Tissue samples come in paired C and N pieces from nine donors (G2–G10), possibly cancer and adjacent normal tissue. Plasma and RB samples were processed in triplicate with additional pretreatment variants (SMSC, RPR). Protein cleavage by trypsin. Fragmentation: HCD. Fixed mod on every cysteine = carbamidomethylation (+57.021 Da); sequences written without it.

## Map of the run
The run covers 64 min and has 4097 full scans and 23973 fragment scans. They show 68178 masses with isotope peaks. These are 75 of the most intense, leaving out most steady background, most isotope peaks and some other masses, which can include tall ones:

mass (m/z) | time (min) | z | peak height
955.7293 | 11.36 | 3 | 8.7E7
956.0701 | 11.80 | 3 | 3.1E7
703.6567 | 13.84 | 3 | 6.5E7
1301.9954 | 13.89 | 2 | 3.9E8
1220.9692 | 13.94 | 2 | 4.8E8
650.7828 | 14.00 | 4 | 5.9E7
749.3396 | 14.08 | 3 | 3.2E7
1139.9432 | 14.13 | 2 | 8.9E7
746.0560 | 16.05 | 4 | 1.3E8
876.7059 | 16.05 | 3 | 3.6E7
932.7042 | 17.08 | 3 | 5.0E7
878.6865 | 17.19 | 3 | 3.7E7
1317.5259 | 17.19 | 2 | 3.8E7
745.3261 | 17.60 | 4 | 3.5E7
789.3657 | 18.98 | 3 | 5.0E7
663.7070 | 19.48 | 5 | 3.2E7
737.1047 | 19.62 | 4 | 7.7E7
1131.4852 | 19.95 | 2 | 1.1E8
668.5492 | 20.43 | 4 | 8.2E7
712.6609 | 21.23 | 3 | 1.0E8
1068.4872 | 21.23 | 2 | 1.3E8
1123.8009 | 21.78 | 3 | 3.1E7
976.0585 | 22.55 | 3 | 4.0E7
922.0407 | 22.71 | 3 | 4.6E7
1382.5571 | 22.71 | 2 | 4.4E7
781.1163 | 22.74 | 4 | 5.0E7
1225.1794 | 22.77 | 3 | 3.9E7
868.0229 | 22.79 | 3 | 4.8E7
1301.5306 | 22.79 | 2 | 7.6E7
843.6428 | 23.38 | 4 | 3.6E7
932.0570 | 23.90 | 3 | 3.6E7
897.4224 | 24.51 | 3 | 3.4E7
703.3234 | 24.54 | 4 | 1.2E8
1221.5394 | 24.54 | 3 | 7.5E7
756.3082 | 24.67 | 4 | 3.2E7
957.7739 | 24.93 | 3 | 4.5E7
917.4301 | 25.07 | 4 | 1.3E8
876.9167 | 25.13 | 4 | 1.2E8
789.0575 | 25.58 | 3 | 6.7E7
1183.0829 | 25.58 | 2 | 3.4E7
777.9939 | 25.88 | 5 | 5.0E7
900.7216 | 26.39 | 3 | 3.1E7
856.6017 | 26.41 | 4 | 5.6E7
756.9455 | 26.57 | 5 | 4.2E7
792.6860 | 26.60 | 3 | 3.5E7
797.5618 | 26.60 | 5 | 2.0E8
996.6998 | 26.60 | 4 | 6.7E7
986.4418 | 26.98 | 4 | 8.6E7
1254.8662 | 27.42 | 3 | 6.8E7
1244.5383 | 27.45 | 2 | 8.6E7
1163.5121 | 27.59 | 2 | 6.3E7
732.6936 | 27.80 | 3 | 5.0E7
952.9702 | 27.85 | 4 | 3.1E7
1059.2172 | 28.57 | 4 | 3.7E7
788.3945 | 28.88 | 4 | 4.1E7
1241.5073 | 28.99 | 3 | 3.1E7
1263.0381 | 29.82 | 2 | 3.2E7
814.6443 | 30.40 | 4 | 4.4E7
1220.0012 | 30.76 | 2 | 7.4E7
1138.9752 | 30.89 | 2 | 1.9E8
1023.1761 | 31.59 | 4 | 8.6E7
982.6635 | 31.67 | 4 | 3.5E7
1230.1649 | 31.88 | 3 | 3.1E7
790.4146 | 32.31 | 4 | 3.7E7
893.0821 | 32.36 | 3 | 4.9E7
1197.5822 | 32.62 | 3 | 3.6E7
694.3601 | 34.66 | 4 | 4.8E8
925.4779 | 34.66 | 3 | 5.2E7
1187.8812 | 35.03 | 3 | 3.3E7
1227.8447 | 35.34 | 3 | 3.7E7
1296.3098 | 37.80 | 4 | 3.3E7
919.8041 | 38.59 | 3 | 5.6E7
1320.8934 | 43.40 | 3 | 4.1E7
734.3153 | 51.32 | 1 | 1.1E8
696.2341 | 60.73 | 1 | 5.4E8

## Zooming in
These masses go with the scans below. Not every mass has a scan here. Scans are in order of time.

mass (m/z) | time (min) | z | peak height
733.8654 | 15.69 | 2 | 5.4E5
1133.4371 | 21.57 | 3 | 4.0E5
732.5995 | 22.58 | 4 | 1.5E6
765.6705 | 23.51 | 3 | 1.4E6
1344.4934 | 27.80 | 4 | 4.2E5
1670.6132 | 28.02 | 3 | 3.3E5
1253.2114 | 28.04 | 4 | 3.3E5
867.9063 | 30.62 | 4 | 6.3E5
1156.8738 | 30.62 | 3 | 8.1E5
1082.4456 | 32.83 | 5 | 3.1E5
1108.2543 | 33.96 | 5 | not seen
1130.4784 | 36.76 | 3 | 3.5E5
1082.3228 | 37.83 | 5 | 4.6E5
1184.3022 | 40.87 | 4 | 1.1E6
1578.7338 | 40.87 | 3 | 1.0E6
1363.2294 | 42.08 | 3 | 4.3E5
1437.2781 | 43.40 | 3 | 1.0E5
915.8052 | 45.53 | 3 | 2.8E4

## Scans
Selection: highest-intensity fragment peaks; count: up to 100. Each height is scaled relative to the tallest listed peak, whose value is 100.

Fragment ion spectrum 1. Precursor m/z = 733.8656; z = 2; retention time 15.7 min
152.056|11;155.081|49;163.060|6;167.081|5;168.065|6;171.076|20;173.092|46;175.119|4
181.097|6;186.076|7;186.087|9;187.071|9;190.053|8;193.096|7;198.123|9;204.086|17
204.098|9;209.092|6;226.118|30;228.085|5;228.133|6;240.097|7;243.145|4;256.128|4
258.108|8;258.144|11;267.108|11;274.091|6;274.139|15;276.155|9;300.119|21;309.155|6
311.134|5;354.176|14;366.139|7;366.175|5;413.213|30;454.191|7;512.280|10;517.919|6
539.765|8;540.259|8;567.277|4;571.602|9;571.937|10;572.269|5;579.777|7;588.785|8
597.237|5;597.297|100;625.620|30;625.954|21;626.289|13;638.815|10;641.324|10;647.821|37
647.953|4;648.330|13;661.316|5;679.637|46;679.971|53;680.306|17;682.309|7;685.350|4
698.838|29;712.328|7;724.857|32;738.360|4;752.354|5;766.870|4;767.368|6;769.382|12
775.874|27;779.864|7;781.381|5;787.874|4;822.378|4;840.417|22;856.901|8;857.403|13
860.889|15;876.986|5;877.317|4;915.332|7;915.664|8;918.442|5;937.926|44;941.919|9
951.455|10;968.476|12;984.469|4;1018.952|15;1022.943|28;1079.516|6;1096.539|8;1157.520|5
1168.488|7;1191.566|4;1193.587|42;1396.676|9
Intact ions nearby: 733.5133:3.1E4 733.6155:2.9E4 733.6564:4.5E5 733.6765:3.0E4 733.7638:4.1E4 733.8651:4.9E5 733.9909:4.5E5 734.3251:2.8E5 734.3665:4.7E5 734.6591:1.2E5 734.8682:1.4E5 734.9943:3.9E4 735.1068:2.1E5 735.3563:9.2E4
Sequences that fit:
- TATPQQAQEVHEK - 99%
Peak annotations:
155.081 b(2)-H2O
173.092 b(2)
256.128 b(3)-H2O
258.144 y(2)-H2O
274.139 b(3)
276.155 y(2)
354.176 PQQ internal
366.175 EVH internal
413.213 y(3)
512.280 y(4)
539.765 y(9)-H2O^2
540.259 y(9)-NH3^2
588.785 y(10)-NH3^2
597.297 y(10)^2
638.815 y(11)-H2O^2
641.324 y(5)
647.821 y(11)^2
682.309 PQQAQE internal
724.857 precursor-H2O^2
752.354 y(6)-NH3
769.382 y(6)
840.417 y(7)
951.455 y(8)-NH3
968.476 y(8)
1079.516 y(9)-NH3
1096.539 y(9)
1191.566 b(11)
1193.587 y(10)

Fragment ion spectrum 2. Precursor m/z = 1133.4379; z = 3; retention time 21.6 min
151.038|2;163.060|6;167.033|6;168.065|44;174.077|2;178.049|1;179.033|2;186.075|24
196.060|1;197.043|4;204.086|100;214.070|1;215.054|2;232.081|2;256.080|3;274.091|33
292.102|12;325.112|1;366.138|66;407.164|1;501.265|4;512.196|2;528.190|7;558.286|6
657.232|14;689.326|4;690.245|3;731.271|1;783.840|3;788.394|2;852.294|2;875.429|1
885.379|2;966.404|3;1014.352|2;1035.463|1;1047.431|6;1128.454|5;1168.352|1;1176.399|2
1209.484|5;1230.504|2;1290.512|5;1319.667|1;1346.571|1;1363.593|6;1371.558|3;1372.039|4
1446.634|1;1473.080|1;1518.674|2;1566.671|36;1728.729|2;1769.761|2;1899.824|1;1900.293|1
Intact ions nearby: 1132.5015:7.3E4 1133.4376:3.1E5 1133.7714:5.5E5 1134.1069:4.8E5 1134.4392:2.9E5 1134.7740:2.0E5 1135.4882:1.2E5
Sequences that fit: unassigned

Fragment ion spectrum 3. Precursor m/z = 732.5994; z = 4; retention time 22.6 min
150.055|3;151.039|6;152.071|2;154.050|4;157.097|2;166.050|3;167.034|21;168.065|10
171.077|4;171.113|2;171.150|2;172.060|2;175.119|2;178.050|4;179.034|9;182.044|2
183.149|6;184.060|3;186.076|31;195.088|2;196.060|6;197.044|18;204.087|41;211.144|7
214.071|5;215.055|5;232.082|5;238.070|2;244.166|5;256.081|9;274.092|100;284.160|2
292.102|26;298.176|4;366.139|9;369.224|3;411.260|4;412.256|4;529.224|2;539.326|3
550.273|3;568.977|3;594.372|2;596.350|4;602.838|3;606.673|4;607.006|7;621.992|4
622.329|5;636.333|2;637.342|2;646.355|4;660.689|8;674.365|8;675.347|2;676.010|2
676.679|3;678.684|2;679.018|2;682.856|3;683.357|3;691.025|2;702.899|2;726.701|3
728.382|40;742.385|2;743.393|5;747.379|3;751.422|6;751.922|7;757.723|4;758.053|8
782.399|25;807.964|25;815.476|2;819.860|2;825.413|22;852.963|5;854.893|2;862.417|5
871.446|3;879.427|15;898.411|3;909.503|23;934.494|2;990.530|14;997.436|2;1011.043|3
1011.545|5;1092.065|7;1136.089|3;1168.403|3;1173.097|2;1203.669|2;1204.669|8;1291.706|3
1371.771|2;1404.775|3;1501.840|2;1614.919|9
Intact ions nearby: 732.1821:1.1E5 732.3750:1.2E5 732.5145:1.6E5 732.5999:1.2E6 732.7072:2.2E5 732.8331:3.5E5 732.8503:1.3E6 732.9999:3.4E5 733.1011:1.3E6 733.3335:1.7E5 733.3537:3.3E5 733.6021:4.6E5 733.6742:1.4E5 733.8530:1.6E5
Sequences that fit:
- IPLSPEVTHTKPAPK plus O-linked sugar of composition HexNAc2Hex2NeuAc2 (+1312.455 Da), site not determined - 90%
Peak annotations:
168.065 oxonium HexNAc-2H2O
183.149 a(2)
186.076 oxonium HexNAc-H2O
204.087 oxonium HexNAc
211.144 b(2)
244.166 y(2)
274.092 oxonium NeuAc-H2O
292.102 oxonium NeuAc
298.176 y(3)-NH3
366.139 oxonium HexHexNAc
411.260 b(4)
412.256 y(4)
602.838 y(11)^2
606.673 Y1^3
607.006 Y1^3 M+1
646.355 y(12)^2
702.899 y(13)^2
751.422 y(14)^2
751.922 y(14)^2 M+1
807.964 Y0^2
909.503 Y1^2
1203.669 b(11)
1204.669 y(11)
1291.706 y(12)
1371.771 b(13)
1404.775 y(13)
1501.840 y(14)
1614.919 Y0

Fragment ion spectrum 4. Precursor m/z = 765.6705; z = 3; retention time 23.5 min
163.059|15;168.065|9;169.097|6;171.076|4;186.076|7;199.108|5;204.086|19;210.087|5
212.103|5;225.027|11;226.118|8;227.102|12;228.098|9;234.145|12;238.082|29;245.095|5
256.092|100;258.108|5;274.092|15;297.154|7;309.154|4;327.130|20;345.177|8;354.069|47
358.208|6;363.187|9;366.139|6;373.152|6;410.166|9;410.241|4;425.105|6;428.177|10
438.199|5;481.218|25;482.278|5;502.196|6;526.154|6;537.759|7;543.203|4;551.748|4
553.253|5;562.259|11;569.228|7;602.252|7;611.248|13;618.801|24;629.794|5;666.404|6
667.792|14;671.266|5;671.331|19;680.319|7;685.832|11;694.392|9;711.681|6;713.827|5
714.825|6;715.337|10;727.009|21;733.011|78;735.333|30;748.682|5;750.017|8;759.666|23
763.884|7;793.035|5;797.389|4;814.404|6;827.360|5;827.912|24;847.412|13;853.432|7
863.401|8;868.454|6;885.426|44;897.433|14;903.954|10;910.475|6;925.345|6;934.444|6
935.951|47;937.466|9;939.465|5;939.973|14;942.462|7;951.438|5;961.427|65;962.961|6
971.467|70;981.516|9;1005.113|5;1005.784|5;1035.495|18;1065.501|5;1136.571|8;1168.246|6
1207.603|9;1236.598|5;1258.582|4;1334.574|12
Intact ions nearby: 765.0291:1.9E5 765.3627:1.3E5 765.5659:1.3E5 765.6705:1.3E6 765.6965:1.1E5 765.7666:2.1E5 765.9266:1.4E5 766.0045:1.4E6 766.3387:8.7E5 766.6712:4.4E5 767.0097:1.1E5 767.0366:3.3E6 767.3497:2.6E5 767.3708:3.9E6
Sequences that fit:
- S(+79.97)GEATDGARPQALPEPM(+15.99)QESK - 75%
- S(+79.97)GEATDGARPQALPEP(+15.99)MQESK - 25%
The peaks do not settle the modification site.
Peak annotations under the best match:
199.108 PE-CO internal
225.027 b(2)
226.118 PQ internal
227.102 PE internal
234.145 y(2)
245.095 PM(+15.99) internal
256.092 b(3)-H3PO4
258.108 QE internal
297.154 PQA internal
327.130 b(4)-H3PO4
345.177 y(3)-H2O
354.069 b(3)
363.187 y(3)
373.152 PM(+15.99)Q internal
410.241 PQAL internal
425.105 b(4)
428.177 b(5)-H3PO4
481.218 y(8)^2
502.196 EPM(+15.99)Q internal
526.154 b(5)
537.759 y(9)^2
543.203 b(6)-H3PO4
562.259 b(12)-H3PO4^2
611.248 b(12)^2
618.801 b(13)-H3PO4^2
667.792 b(13)^2
671.266 b(8)-H3PO4
671.331 y(6)-CH4SO
685.832 y(12)^2
733.011 precursor-H3PO4^3
735.333 y(6)
759.666 precursor-H2O^3
763.884 y(13)^2
827.360 b(9)-H3PO4
827.912 y(15)^2
853.432 y(16)-CH4SO^2
885.426 y(16)^2
897.433 y(8)-CH4SO
903.954 y(17)-CH4SO^2
925.345 b(9)
935.951 y(17)^2
939.465 y(18)-CH4SO^2
961.427 y(8)
962.961 y(18)-NH3^2
971.467 y(18)^2
1236.598 b(13)-H3PO4
1334.574 b(13)

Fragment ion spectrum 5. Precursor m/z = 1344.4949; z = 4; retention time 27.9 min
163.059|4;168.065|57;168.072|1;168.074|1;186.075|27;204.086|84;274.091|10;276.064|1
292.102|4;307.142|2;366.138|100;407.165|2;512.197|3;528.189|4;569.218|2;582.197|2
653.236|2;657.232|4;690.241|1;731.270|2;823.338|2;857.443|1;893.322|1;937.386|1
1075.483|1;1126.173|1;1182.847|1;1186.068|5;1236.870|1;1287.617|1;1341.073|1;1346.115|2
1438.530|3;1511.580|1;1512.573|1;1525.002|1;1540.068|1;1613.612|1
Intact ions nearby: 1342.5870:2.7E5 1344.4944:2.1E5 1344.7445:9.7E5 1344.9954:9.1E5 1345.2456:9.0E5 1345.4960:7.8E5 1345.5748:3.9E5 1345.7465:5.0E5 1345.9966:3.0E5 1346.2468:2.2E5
Sequences that fit:
- CDYYGCNQTADDCLNGLACDCK, glycosylated (about 2702 Da of glycan, composition uncertain) - 90%
Peak annotations:
168.065 oxonium HexNAc-2H2O
186.075 oxonium HexNAc-H2O
204.086 oxonium HexNAc
276.064 b(2)
307.142 y(2)
366.138 oxonium HexHexNAc
512.197 oxonium HexHexNAcFuc
528.189 oxonium Hex2HexNAc
582.197 y(4)
653.236 y(5)
823.338 y(7)
937.386 y(8)
1438.530 Y1^2
1511.580 y(13)
1512.573 y(13) M+1
1540.068 Y2^2

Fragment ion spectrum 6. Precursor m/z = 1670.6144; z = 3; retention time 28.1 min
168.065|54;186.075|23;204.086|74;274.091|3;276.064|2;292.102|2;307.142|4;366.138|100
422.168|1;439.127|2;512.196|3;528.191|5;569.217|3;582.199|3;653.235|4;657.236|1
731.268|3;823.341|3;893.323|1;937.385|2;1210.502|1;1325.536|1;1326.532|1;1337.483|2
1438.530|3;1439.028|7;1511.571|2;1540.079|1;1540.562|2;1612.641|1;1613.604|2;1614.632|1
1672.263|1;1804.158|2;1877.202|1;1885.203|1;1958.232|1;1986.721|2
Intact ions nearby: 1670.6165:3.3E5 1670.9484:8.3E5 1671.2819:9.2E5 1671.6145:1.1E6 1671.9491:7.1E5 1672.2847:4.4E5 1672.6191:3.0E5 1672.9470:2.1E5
Sequences that fit:
- CDYYGCNQTADDCLNGLACDCK carrying about 2337 Da of N-glycan of unsettled composition - 90%
Peak annotations:
168.065 oxonium HexNAc-2H2O
186.075 oxonium HexNAc-H2O
204.086 oxonium HexNAc
276.064 b(2)
307.142 y(2)
366.138 oxonium HexHexNAc
422.168 y(3)
439.127 b(3)
512.196 oxonium HexHexNAcFuc
528.191 oxonium Hex2HexNAc
582.199 y(4)
653.235 y(5)
823.341 y(7)
937.385 y(8)
1210.502 y(10)
1325.536 y(11)
1326.532 y(11) M+1
1438.530 Y1^2
1439.028 Y1^2 M+1
1540.079 Y2^2
1612.641 y(14)

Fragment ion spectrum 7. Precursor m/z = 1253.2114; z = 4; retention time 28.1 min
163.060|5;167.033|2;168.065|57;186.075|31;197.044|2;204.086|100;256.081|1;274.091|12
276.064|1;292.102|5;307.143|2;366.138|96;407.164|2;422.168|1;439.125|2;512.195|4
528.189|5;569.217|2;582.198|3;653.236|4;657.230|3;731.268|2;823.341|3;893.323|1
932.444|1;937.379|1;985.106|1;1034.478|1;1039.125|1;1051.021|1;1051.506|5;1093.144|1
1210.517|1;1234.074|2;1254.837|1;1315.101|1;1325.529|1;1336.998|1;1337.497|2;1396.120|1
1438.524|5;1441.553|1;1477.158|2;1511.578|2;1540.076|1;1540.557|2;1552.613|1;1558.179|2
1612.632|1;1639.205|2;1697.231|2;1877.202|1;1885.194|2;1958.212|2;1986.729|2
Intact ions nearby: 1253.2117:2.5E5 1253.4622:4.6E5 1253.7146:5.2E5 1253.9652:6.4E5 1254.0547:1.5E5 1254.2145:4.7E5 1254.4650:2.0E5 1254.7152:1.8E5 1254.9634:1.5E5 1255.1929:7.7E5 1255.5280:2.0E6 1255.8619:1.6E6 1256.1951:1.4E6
Sequences that fit:
- CDYYGCNQTADDCLNGLACDCK plus an N-glycan near 2337 Da; its composition is open - 90%
Peak annotations:
168.065 oxonium HexNAc-2H2O
186.075 oxonium HexNAc-H2O
204.086 oxonium HexNAc
276.064 b(2)
307.143 y(2)
366.138 oxonium HexHexNAc
422.168 y(3)
439.125 b(3)
512.195 oxonium HexHexNAcFuc
528.189 oxonium Hex2HexNAc
582.198 y(4)
653.236 y(5)
823.341 y(7)
937.379 y(8)
1325.529 y(11)
1336.998 Y0^2
1337.497 Y0^2 M+1
1438.524 Y1^2
1511.578 y(13)
1540.076 Y2^2
1612.632 y(14)

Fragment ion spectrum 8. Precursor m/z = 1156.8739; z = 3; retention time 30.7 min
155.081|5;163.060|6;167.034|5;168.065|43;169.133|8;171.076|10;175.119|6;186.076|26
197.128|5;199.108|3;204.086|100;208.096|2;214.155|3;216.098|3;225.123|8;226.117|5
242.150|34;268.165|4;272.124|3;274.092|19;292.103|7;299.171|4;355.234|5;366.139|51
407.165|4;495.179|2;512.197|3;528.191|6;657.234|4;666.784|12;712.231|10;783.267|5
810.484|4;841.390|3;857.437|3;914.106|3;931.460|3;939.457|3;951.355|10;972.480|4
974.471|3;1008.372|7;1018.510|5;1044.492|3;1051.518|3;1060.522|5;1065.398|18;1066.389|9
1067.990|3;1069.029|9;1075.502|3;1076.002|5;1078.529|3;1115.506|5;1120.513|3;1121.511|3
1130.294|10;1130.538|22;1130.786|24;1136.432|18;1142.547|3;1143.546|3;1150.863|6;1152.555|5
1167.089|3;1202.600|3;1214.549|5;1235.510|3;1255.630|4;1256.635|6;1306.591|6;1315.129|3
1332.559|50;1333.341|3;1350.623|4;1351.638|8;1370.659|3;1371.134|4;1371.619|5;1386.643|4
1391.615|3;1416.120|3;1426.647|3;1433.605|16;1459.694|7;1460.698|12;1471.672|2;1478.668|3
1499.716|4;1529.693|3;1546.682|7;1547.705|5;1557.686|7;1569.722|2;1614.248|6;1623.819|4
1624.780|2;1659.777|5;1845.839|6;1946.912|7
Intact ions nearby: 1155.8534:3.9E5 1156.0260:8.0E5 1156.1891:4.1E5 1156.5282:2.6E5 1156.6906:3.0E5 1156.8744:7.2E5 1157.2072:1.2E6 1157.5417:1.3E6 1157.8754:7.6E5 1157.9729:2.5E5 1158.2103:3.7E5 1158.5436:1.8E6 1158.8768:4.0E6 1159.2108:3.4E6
Sequences that fit:
- LQLGTSQEGQGQTASHGELLTPVAGGPAAGCCCR - 99%
Peak annotations:
175.119 y(1)
214.155 a(2)
225.123 b(2)-NH3
226.117 GPA internal
242.150 b(2)
268.165 PVA internal
299.171 QLG internal
355.234 b(3)
495.179 y(3)
666.784 y(13)^2
712.231 y(5)
783.267 y(6)
857.437 b(8)
951.355 y(8)
1008.372 y(9)
1018.510 b(20)^2
1060.522 b(21)-NH3^2
1065.398 y(10)
1069.029 b(21)^2
1121.511 y(22)^2
1136.432 y(11)
1150.863 precursor-H2O^3
1167.089 b(23)^2
1202.600 b(24)^2
1235.510 y(12)
1306.591 y(26)^2
1332.559 y(13)
1433.605 y(14)
1478.668 y(29)^2
1546.682 y(15)
1557.686 y(31)^2
1614.248 y(32)^2
1659.777 y(16)
1845.839 y(18)

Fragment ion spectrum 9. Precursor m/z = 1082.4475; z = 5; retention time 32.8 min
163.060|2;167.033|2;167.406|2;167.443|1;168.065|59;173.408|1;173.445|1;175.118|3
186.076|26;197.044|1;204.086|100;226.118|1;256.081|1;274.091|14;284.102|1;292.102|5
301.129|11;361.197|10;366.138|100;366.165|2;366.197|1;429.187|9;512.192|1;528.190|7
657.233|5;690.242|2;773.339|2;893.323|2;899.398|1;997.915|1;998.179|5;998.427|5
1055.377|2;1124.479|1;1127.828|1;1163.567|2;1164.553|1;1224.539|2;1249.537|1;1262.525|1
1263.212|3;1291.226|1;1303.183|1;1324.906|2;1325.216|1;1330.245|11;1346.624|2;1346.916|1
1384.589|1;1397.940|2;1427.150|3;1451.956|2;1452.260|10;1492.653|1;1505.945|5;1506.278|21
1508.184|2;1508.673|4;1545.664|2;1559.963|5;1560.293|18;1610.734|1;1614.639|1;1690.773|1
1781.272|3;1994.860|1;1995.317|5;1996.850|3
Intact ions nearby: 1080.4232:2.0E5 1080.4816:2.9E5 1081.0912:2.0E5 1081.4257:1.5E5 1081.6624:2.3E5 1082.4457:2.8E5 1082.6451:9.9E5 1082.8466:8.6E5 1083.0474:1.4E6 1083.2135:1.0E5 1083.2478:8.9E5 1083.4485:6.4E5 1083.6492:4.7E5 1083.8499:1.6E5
Sequences that fit: unidentified

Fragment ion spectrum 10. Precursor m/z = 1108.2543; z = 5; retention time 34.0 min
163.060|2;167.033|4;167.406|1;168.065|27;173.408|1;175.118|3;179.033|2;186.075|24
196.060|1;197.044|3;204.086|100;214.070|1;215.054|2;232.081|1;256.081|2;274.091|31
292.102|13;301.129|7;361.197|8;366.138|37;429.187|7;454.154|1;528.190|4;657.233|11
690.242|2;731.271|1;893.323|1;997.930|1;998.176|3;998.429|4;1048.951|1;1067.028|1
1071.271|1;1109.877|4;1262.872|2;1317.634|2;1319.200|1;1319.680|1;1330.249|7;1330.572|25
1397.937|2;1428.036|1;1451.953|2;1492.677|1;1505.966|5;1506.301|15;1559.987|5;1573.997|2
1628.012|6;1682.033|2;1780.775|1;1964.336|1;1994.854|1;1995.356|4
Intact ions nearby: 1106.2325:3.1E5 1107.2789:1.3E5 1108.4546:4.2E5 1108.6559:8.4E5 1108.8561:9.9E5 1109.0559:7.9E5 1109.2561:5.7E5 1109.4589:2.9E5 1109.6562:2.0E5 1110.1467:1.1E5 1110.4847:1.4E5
Sequences that fit: unassigned

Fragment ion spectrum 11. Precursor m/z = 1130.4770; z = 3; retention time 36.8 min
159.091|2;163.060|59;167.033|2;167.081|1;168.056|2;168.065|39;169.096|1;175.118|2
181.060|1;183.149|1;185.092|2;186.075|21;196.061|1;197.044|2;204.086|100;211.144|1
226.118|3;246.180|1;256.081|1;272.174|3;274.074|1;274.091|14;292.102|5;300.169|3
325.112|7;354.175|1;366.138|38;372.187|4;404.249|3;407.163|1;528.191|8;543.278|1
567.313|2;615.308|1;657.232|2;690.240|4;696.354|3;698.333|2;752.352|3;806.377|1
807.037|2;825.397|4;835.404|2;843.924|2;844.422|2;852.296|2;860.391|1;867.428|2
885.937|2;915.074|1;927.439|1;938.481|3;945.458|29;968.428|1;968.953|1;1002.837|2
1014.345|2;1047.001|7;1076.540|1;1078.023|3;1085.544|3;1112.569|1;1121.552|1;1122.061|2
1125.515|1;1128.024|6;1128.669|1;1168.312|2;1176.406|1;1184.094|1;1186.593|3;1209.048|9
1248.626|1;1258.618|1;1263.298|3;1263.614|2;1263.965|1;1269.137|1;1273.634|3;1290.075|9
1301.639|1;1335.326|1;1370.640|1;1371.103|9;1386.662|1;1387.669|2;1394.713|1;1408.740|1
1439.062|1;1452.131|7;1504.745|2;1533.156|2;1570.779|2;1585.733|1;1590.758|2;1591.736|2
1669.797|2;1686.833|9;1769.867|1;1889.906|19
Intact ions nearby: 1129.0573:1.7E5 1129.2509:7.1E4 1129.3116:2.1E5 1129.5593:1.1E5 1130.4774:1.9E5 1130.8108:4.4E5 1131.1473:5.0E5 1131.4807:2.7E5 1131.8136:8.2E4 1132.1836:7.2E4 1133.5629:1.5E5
Sequences that fit:
- LWNSTFLEEYSAVK carrying about 1703 Da of N-glycan of unsettled composition - 90%
Peak annotations:
159.091 imm. W
168.065 oxonium HexNAc-2H2O
186.075 oxonium HexNAc-H2O
204.086 oxonium HexNAc
246.180 y(2)
272.174 a(2)
300.169 b(2)
366.138 oxonium HexHexNAc
404.249 y(4)
528.191 oxonium Hex2HexNAc
543.278 y(9)^2
567.313 y(5)
696.354 y(6)
698.333 Y2^3
752.352 Y3^3
806.377 Y4^3
825.397 y(7)
843.924 Y0^2
844.422 Y0^2 M+1
860.391 Y5^3
938.481 y(8)
945.458 Y1^2
1047.001 Y2^2
1085.544 y(9)
1128.024 Y3^2
1186.593 y(10)
1209.048 Y4^2
1273.634 y(11)
1290.075 Y5^2
1387.669 y(12)
1686.833 Y0
1889.906 Y1

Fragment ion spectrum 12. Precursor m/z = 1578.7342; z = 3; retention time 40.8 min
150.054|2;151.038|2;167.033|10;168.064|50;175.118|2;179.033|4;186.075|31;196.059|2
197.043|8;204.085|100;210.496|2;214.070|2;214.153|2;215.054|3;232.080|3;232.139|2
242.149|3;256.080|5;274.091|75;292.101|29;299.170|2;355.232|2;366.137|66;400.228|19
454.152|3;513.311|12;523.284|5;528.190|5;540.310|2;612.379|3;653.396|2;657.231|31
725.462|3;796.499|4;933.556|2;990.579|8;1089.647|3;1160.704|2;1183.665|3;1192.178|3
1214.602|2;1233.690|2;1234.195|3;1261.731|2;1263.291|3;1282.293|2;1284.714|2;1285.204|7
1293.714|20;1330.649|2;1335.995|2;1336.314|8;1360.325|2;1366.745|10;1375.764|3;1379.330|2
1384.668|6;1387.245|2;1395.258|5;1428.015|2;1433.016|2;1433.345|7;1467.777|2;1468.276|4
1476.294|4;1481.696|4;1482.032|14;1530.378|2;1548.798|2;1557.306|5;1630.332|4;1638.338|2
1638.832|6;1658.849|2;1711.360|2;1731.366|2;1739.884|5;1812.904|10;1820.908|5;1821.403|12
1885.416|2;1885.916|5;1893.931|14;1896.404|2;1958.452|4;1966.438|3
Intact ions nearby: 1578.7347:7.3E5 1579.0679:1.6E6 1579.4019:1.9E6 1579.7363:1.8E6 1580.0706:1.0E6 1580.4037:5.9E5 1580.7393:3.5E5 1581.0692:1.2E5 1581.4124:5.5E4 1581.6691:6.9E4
Sequences that fit:
- QLINALQIN(+2350.83)NTAVGHALVLPAGR - 90%
Peak annotations:
168.064 oxonium HexNAc-2H2O
175.118 y(1)
186.075 oxonium HexNAc-H2O
204.085 oxonium HexNAc
214.153 a(2)
232.139 y(2)
242.149 b(2)
274.091 oxonium NeuAc-H2O
292.101 oxonium NeuAc
299.170 INA internal
355.232 b(3)
366.137 oxonium HexHexNAc
400.228 y(4)
513.311 y(5)
523.284 b(5)-NH3
528.190 oxonium Hex2HexNAc
540.310 b(5)
612.379 y(6)
653.396 b(6)
657.231 oxonium HexHexNAcNeuAc
725.462 y(7)
796.499 y(8)
933.556 y(9)
990.579 y(10)
1089.647 y(11)
1192.178 Y0^2
1261.731 y(13)
1293.714 Y1^2
1366.745 Y1+Fuc^2
1375.764 y(14)
1395.258 Y2^2
1468.276 Y2+Fuc^2
1557.306 Y4^2
1638.338 Y5^2
1638.832 Y5^2 M+1

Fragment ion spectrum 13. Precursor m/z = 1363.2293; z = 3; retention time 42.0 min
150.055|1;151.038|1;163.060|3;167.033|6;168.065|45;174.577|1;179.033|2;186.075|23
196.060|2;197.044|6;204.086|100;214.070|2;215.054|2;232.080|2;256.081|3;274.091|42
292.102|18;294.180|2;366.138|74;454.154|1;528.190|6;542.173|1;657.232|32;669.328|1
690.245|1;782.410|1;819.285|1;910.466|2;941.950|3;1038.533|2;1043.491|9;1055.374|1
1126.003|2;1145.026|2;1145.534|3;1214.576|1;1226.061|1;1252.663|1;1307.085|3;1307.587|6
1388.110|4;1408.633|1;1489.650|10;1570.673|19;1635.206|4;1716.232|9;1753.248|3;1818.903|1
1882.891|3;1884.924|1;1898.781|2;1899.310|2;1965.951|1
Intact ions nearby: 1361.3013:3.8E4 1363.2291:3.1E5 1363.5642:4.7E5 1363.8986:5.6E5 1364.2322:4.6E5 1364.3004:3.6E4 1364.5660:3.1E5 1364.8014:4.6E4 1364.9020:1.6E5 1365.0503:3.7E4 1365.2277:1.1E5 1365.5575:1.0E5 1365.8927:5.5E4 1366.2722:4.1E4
Sequences that fit:
- LGACN(+2204.77)DTLQQLM(+15.99)EVFK - 90%
Peak annotations:
168.065 oxonium HexNAc-2H2O
186.075 oxonium HexNAc-H2O
204.086 oxonium HexNAc
274.091 oxonium NeuAc-H2O
292.102 oxonium NeuAc
294.180 y(2)
366.138 oxonium HexHexNAc
528.190 oxonium Hex2HexNAc
657.232 oxonium HexHexNAcNeuAc
669.328 y(5)
782.410 y(6)
910.466 y(7)
941.950 Y0^2
1038.533 y(8)
1043.491 Y1^2
1145.026 Y2^2
1145.534 Y2^2 M+1
1214.576 b(11)
1226.061 Y3^2
1252.663 y(10)
1307.085 Y4^2
1307.587 Y4^2 M+1
1388.110 Y5^2
1882.891 Y0

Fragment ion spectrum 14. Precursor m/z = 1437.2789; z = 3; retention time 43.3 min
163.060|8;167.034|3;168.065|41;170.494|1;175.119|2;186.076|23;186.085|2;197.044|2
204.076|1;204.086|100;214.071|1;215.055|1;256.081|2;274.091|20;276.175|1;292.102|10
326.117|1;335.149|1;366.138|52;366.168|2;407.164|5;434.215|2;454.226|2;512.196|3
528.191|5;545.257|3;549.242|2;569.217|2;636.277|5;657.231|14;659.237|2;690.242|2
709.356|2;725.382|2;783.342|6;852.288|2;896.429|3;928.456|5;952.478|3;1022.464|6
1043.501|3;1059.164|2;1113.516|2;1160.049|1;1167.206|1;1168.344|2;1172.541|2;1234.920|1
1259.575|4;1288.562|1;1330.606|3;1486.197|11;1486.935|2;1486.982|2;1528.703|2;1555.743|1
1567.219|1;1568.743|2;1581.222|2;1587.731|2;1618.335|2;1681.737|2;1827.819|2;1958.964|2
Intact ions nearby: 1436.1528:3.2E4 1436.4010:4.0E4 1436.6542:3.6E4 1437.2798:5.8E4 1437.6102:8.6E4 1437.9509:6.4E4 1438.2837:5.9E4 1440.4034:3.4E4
Sequences that fit:
- LPNETAVPETGESLASEFLFSDVCR plus an N-glycan near 1541 Da; its composition is open, taking the precursor as the M+1 isotope peak - 90%
Peak annotations:
168.065 oxonium HexNAc-2H2O
175.119 y(1)
186.076 oxonium HexNAc-H2O
204.086 oxonium HexNAc
335.149 y(2)
366.138 oxonium HexHexNAc
434.215 y(3)
454.226 b(4)
528.191 oxonium Hex2HexNAc
549.242 y(4)
636.277 y(5)
725.382 b(7)
783.342 y(6)
896.429 y(7)
1022.464 y(18)^2
1043.501 y(8)
1172.541 y(9)
1259.575 y(10)
1330.606 y(11)
1486.197 Y1^2
1587.731 Y2^2

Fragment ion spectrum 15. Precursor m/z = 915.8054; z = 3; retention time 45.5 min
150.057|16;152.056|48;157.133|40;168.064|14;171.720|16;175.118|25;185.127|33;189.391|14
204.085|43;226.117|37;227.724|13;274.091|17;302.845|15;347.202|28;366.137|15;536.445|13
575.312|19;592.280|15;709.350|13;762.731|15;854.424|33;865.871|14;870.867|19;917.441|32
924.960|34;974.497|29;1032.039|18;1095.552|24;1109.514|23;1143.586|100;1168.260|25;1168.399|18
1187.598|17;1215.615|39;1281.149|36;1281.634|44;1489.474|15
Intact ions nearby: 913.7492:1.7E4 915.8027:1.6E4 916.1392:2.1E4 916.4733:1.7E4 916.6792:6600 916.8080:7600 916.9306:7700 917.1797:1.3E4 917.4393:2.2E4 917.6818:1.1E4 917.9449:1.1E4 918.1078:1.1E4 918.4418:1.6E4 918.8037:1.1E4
Sequences that fit:
- ALMGSPQLVAAVVRTMQNTSDLDTAR - 90%
Peak annotations:
157.133 a(2)
175.118 y(1)
185.127 b(2)
347.202 y(3)
575.312 y(5)
854.424 y(24)^3
924.960 y(17)^2
974.497 y(18)^2
1143.586 y(21)^2
1215.615 y(23)^2

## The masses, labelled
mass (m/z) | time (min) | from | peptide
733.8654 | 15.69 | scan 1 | TATPQQAQEVHEK
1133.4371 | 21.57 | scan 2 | unassigned
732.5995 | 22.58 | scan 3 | IPLSPEVTHTKPAPK and O-linked sugar of composition HexNAc2Hex2NeuAc2 (+1312.455 Da), position not fixed by the fragments
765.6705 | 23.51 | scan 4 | S(+79.97)GEATDGARPQALPEPM(+15.99)QESK (site uncertain)
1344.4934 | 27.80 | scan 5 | CDYYGCNQTADDCLNGLACDCK, glycosylated (about 2702 Da of glycan, composition uncertain)
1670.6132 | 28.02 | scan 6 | CDYYGCNQTADDCLNGLACDCK, glycosylated (about 2337 Da of glycan, composition uncertain)
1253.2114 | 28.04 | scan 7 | CDYYGCNQTADDCLNGLACDCK plus an N-glycan near 2337 Da; its composition is open
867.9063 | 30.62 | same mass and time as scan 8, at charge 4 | LQLGTSQEGQGQTASHGELLTPVAGGPAAGCCCR
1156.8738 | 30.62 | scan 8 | LQLGTSQEGQGQTASHGELLTPVAGGPAAGCCCR
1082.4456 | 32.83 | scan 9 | unassigned
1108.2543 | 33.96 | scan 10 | unassigned
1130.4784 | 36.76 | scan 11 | LWNSTFLEEYSAVK plus an N-glycan near 1703 Da; its composition is open
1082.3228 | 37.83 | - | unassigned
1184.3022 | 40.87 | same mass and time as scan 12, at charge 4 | QLINALQIN(+2350.83)NTAVGHALVLPAGR
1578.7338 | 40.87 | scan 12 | QLINALQIN(+2350.83)NTAVGHALVLPAGR
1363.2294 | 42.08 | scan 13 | LGACN(+2204.77)DTLQQLM(+15.99)EVFK
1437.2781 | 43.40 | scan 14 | LPNETAVPETGESLASEFLFSDVCR plus an N-glycan near 1541 Da; its composition is open, taking the precursor as the M+1 isotope peak
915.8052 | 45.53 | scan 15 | ALMGSPQLVAAVVRTMQNTSDLDTAR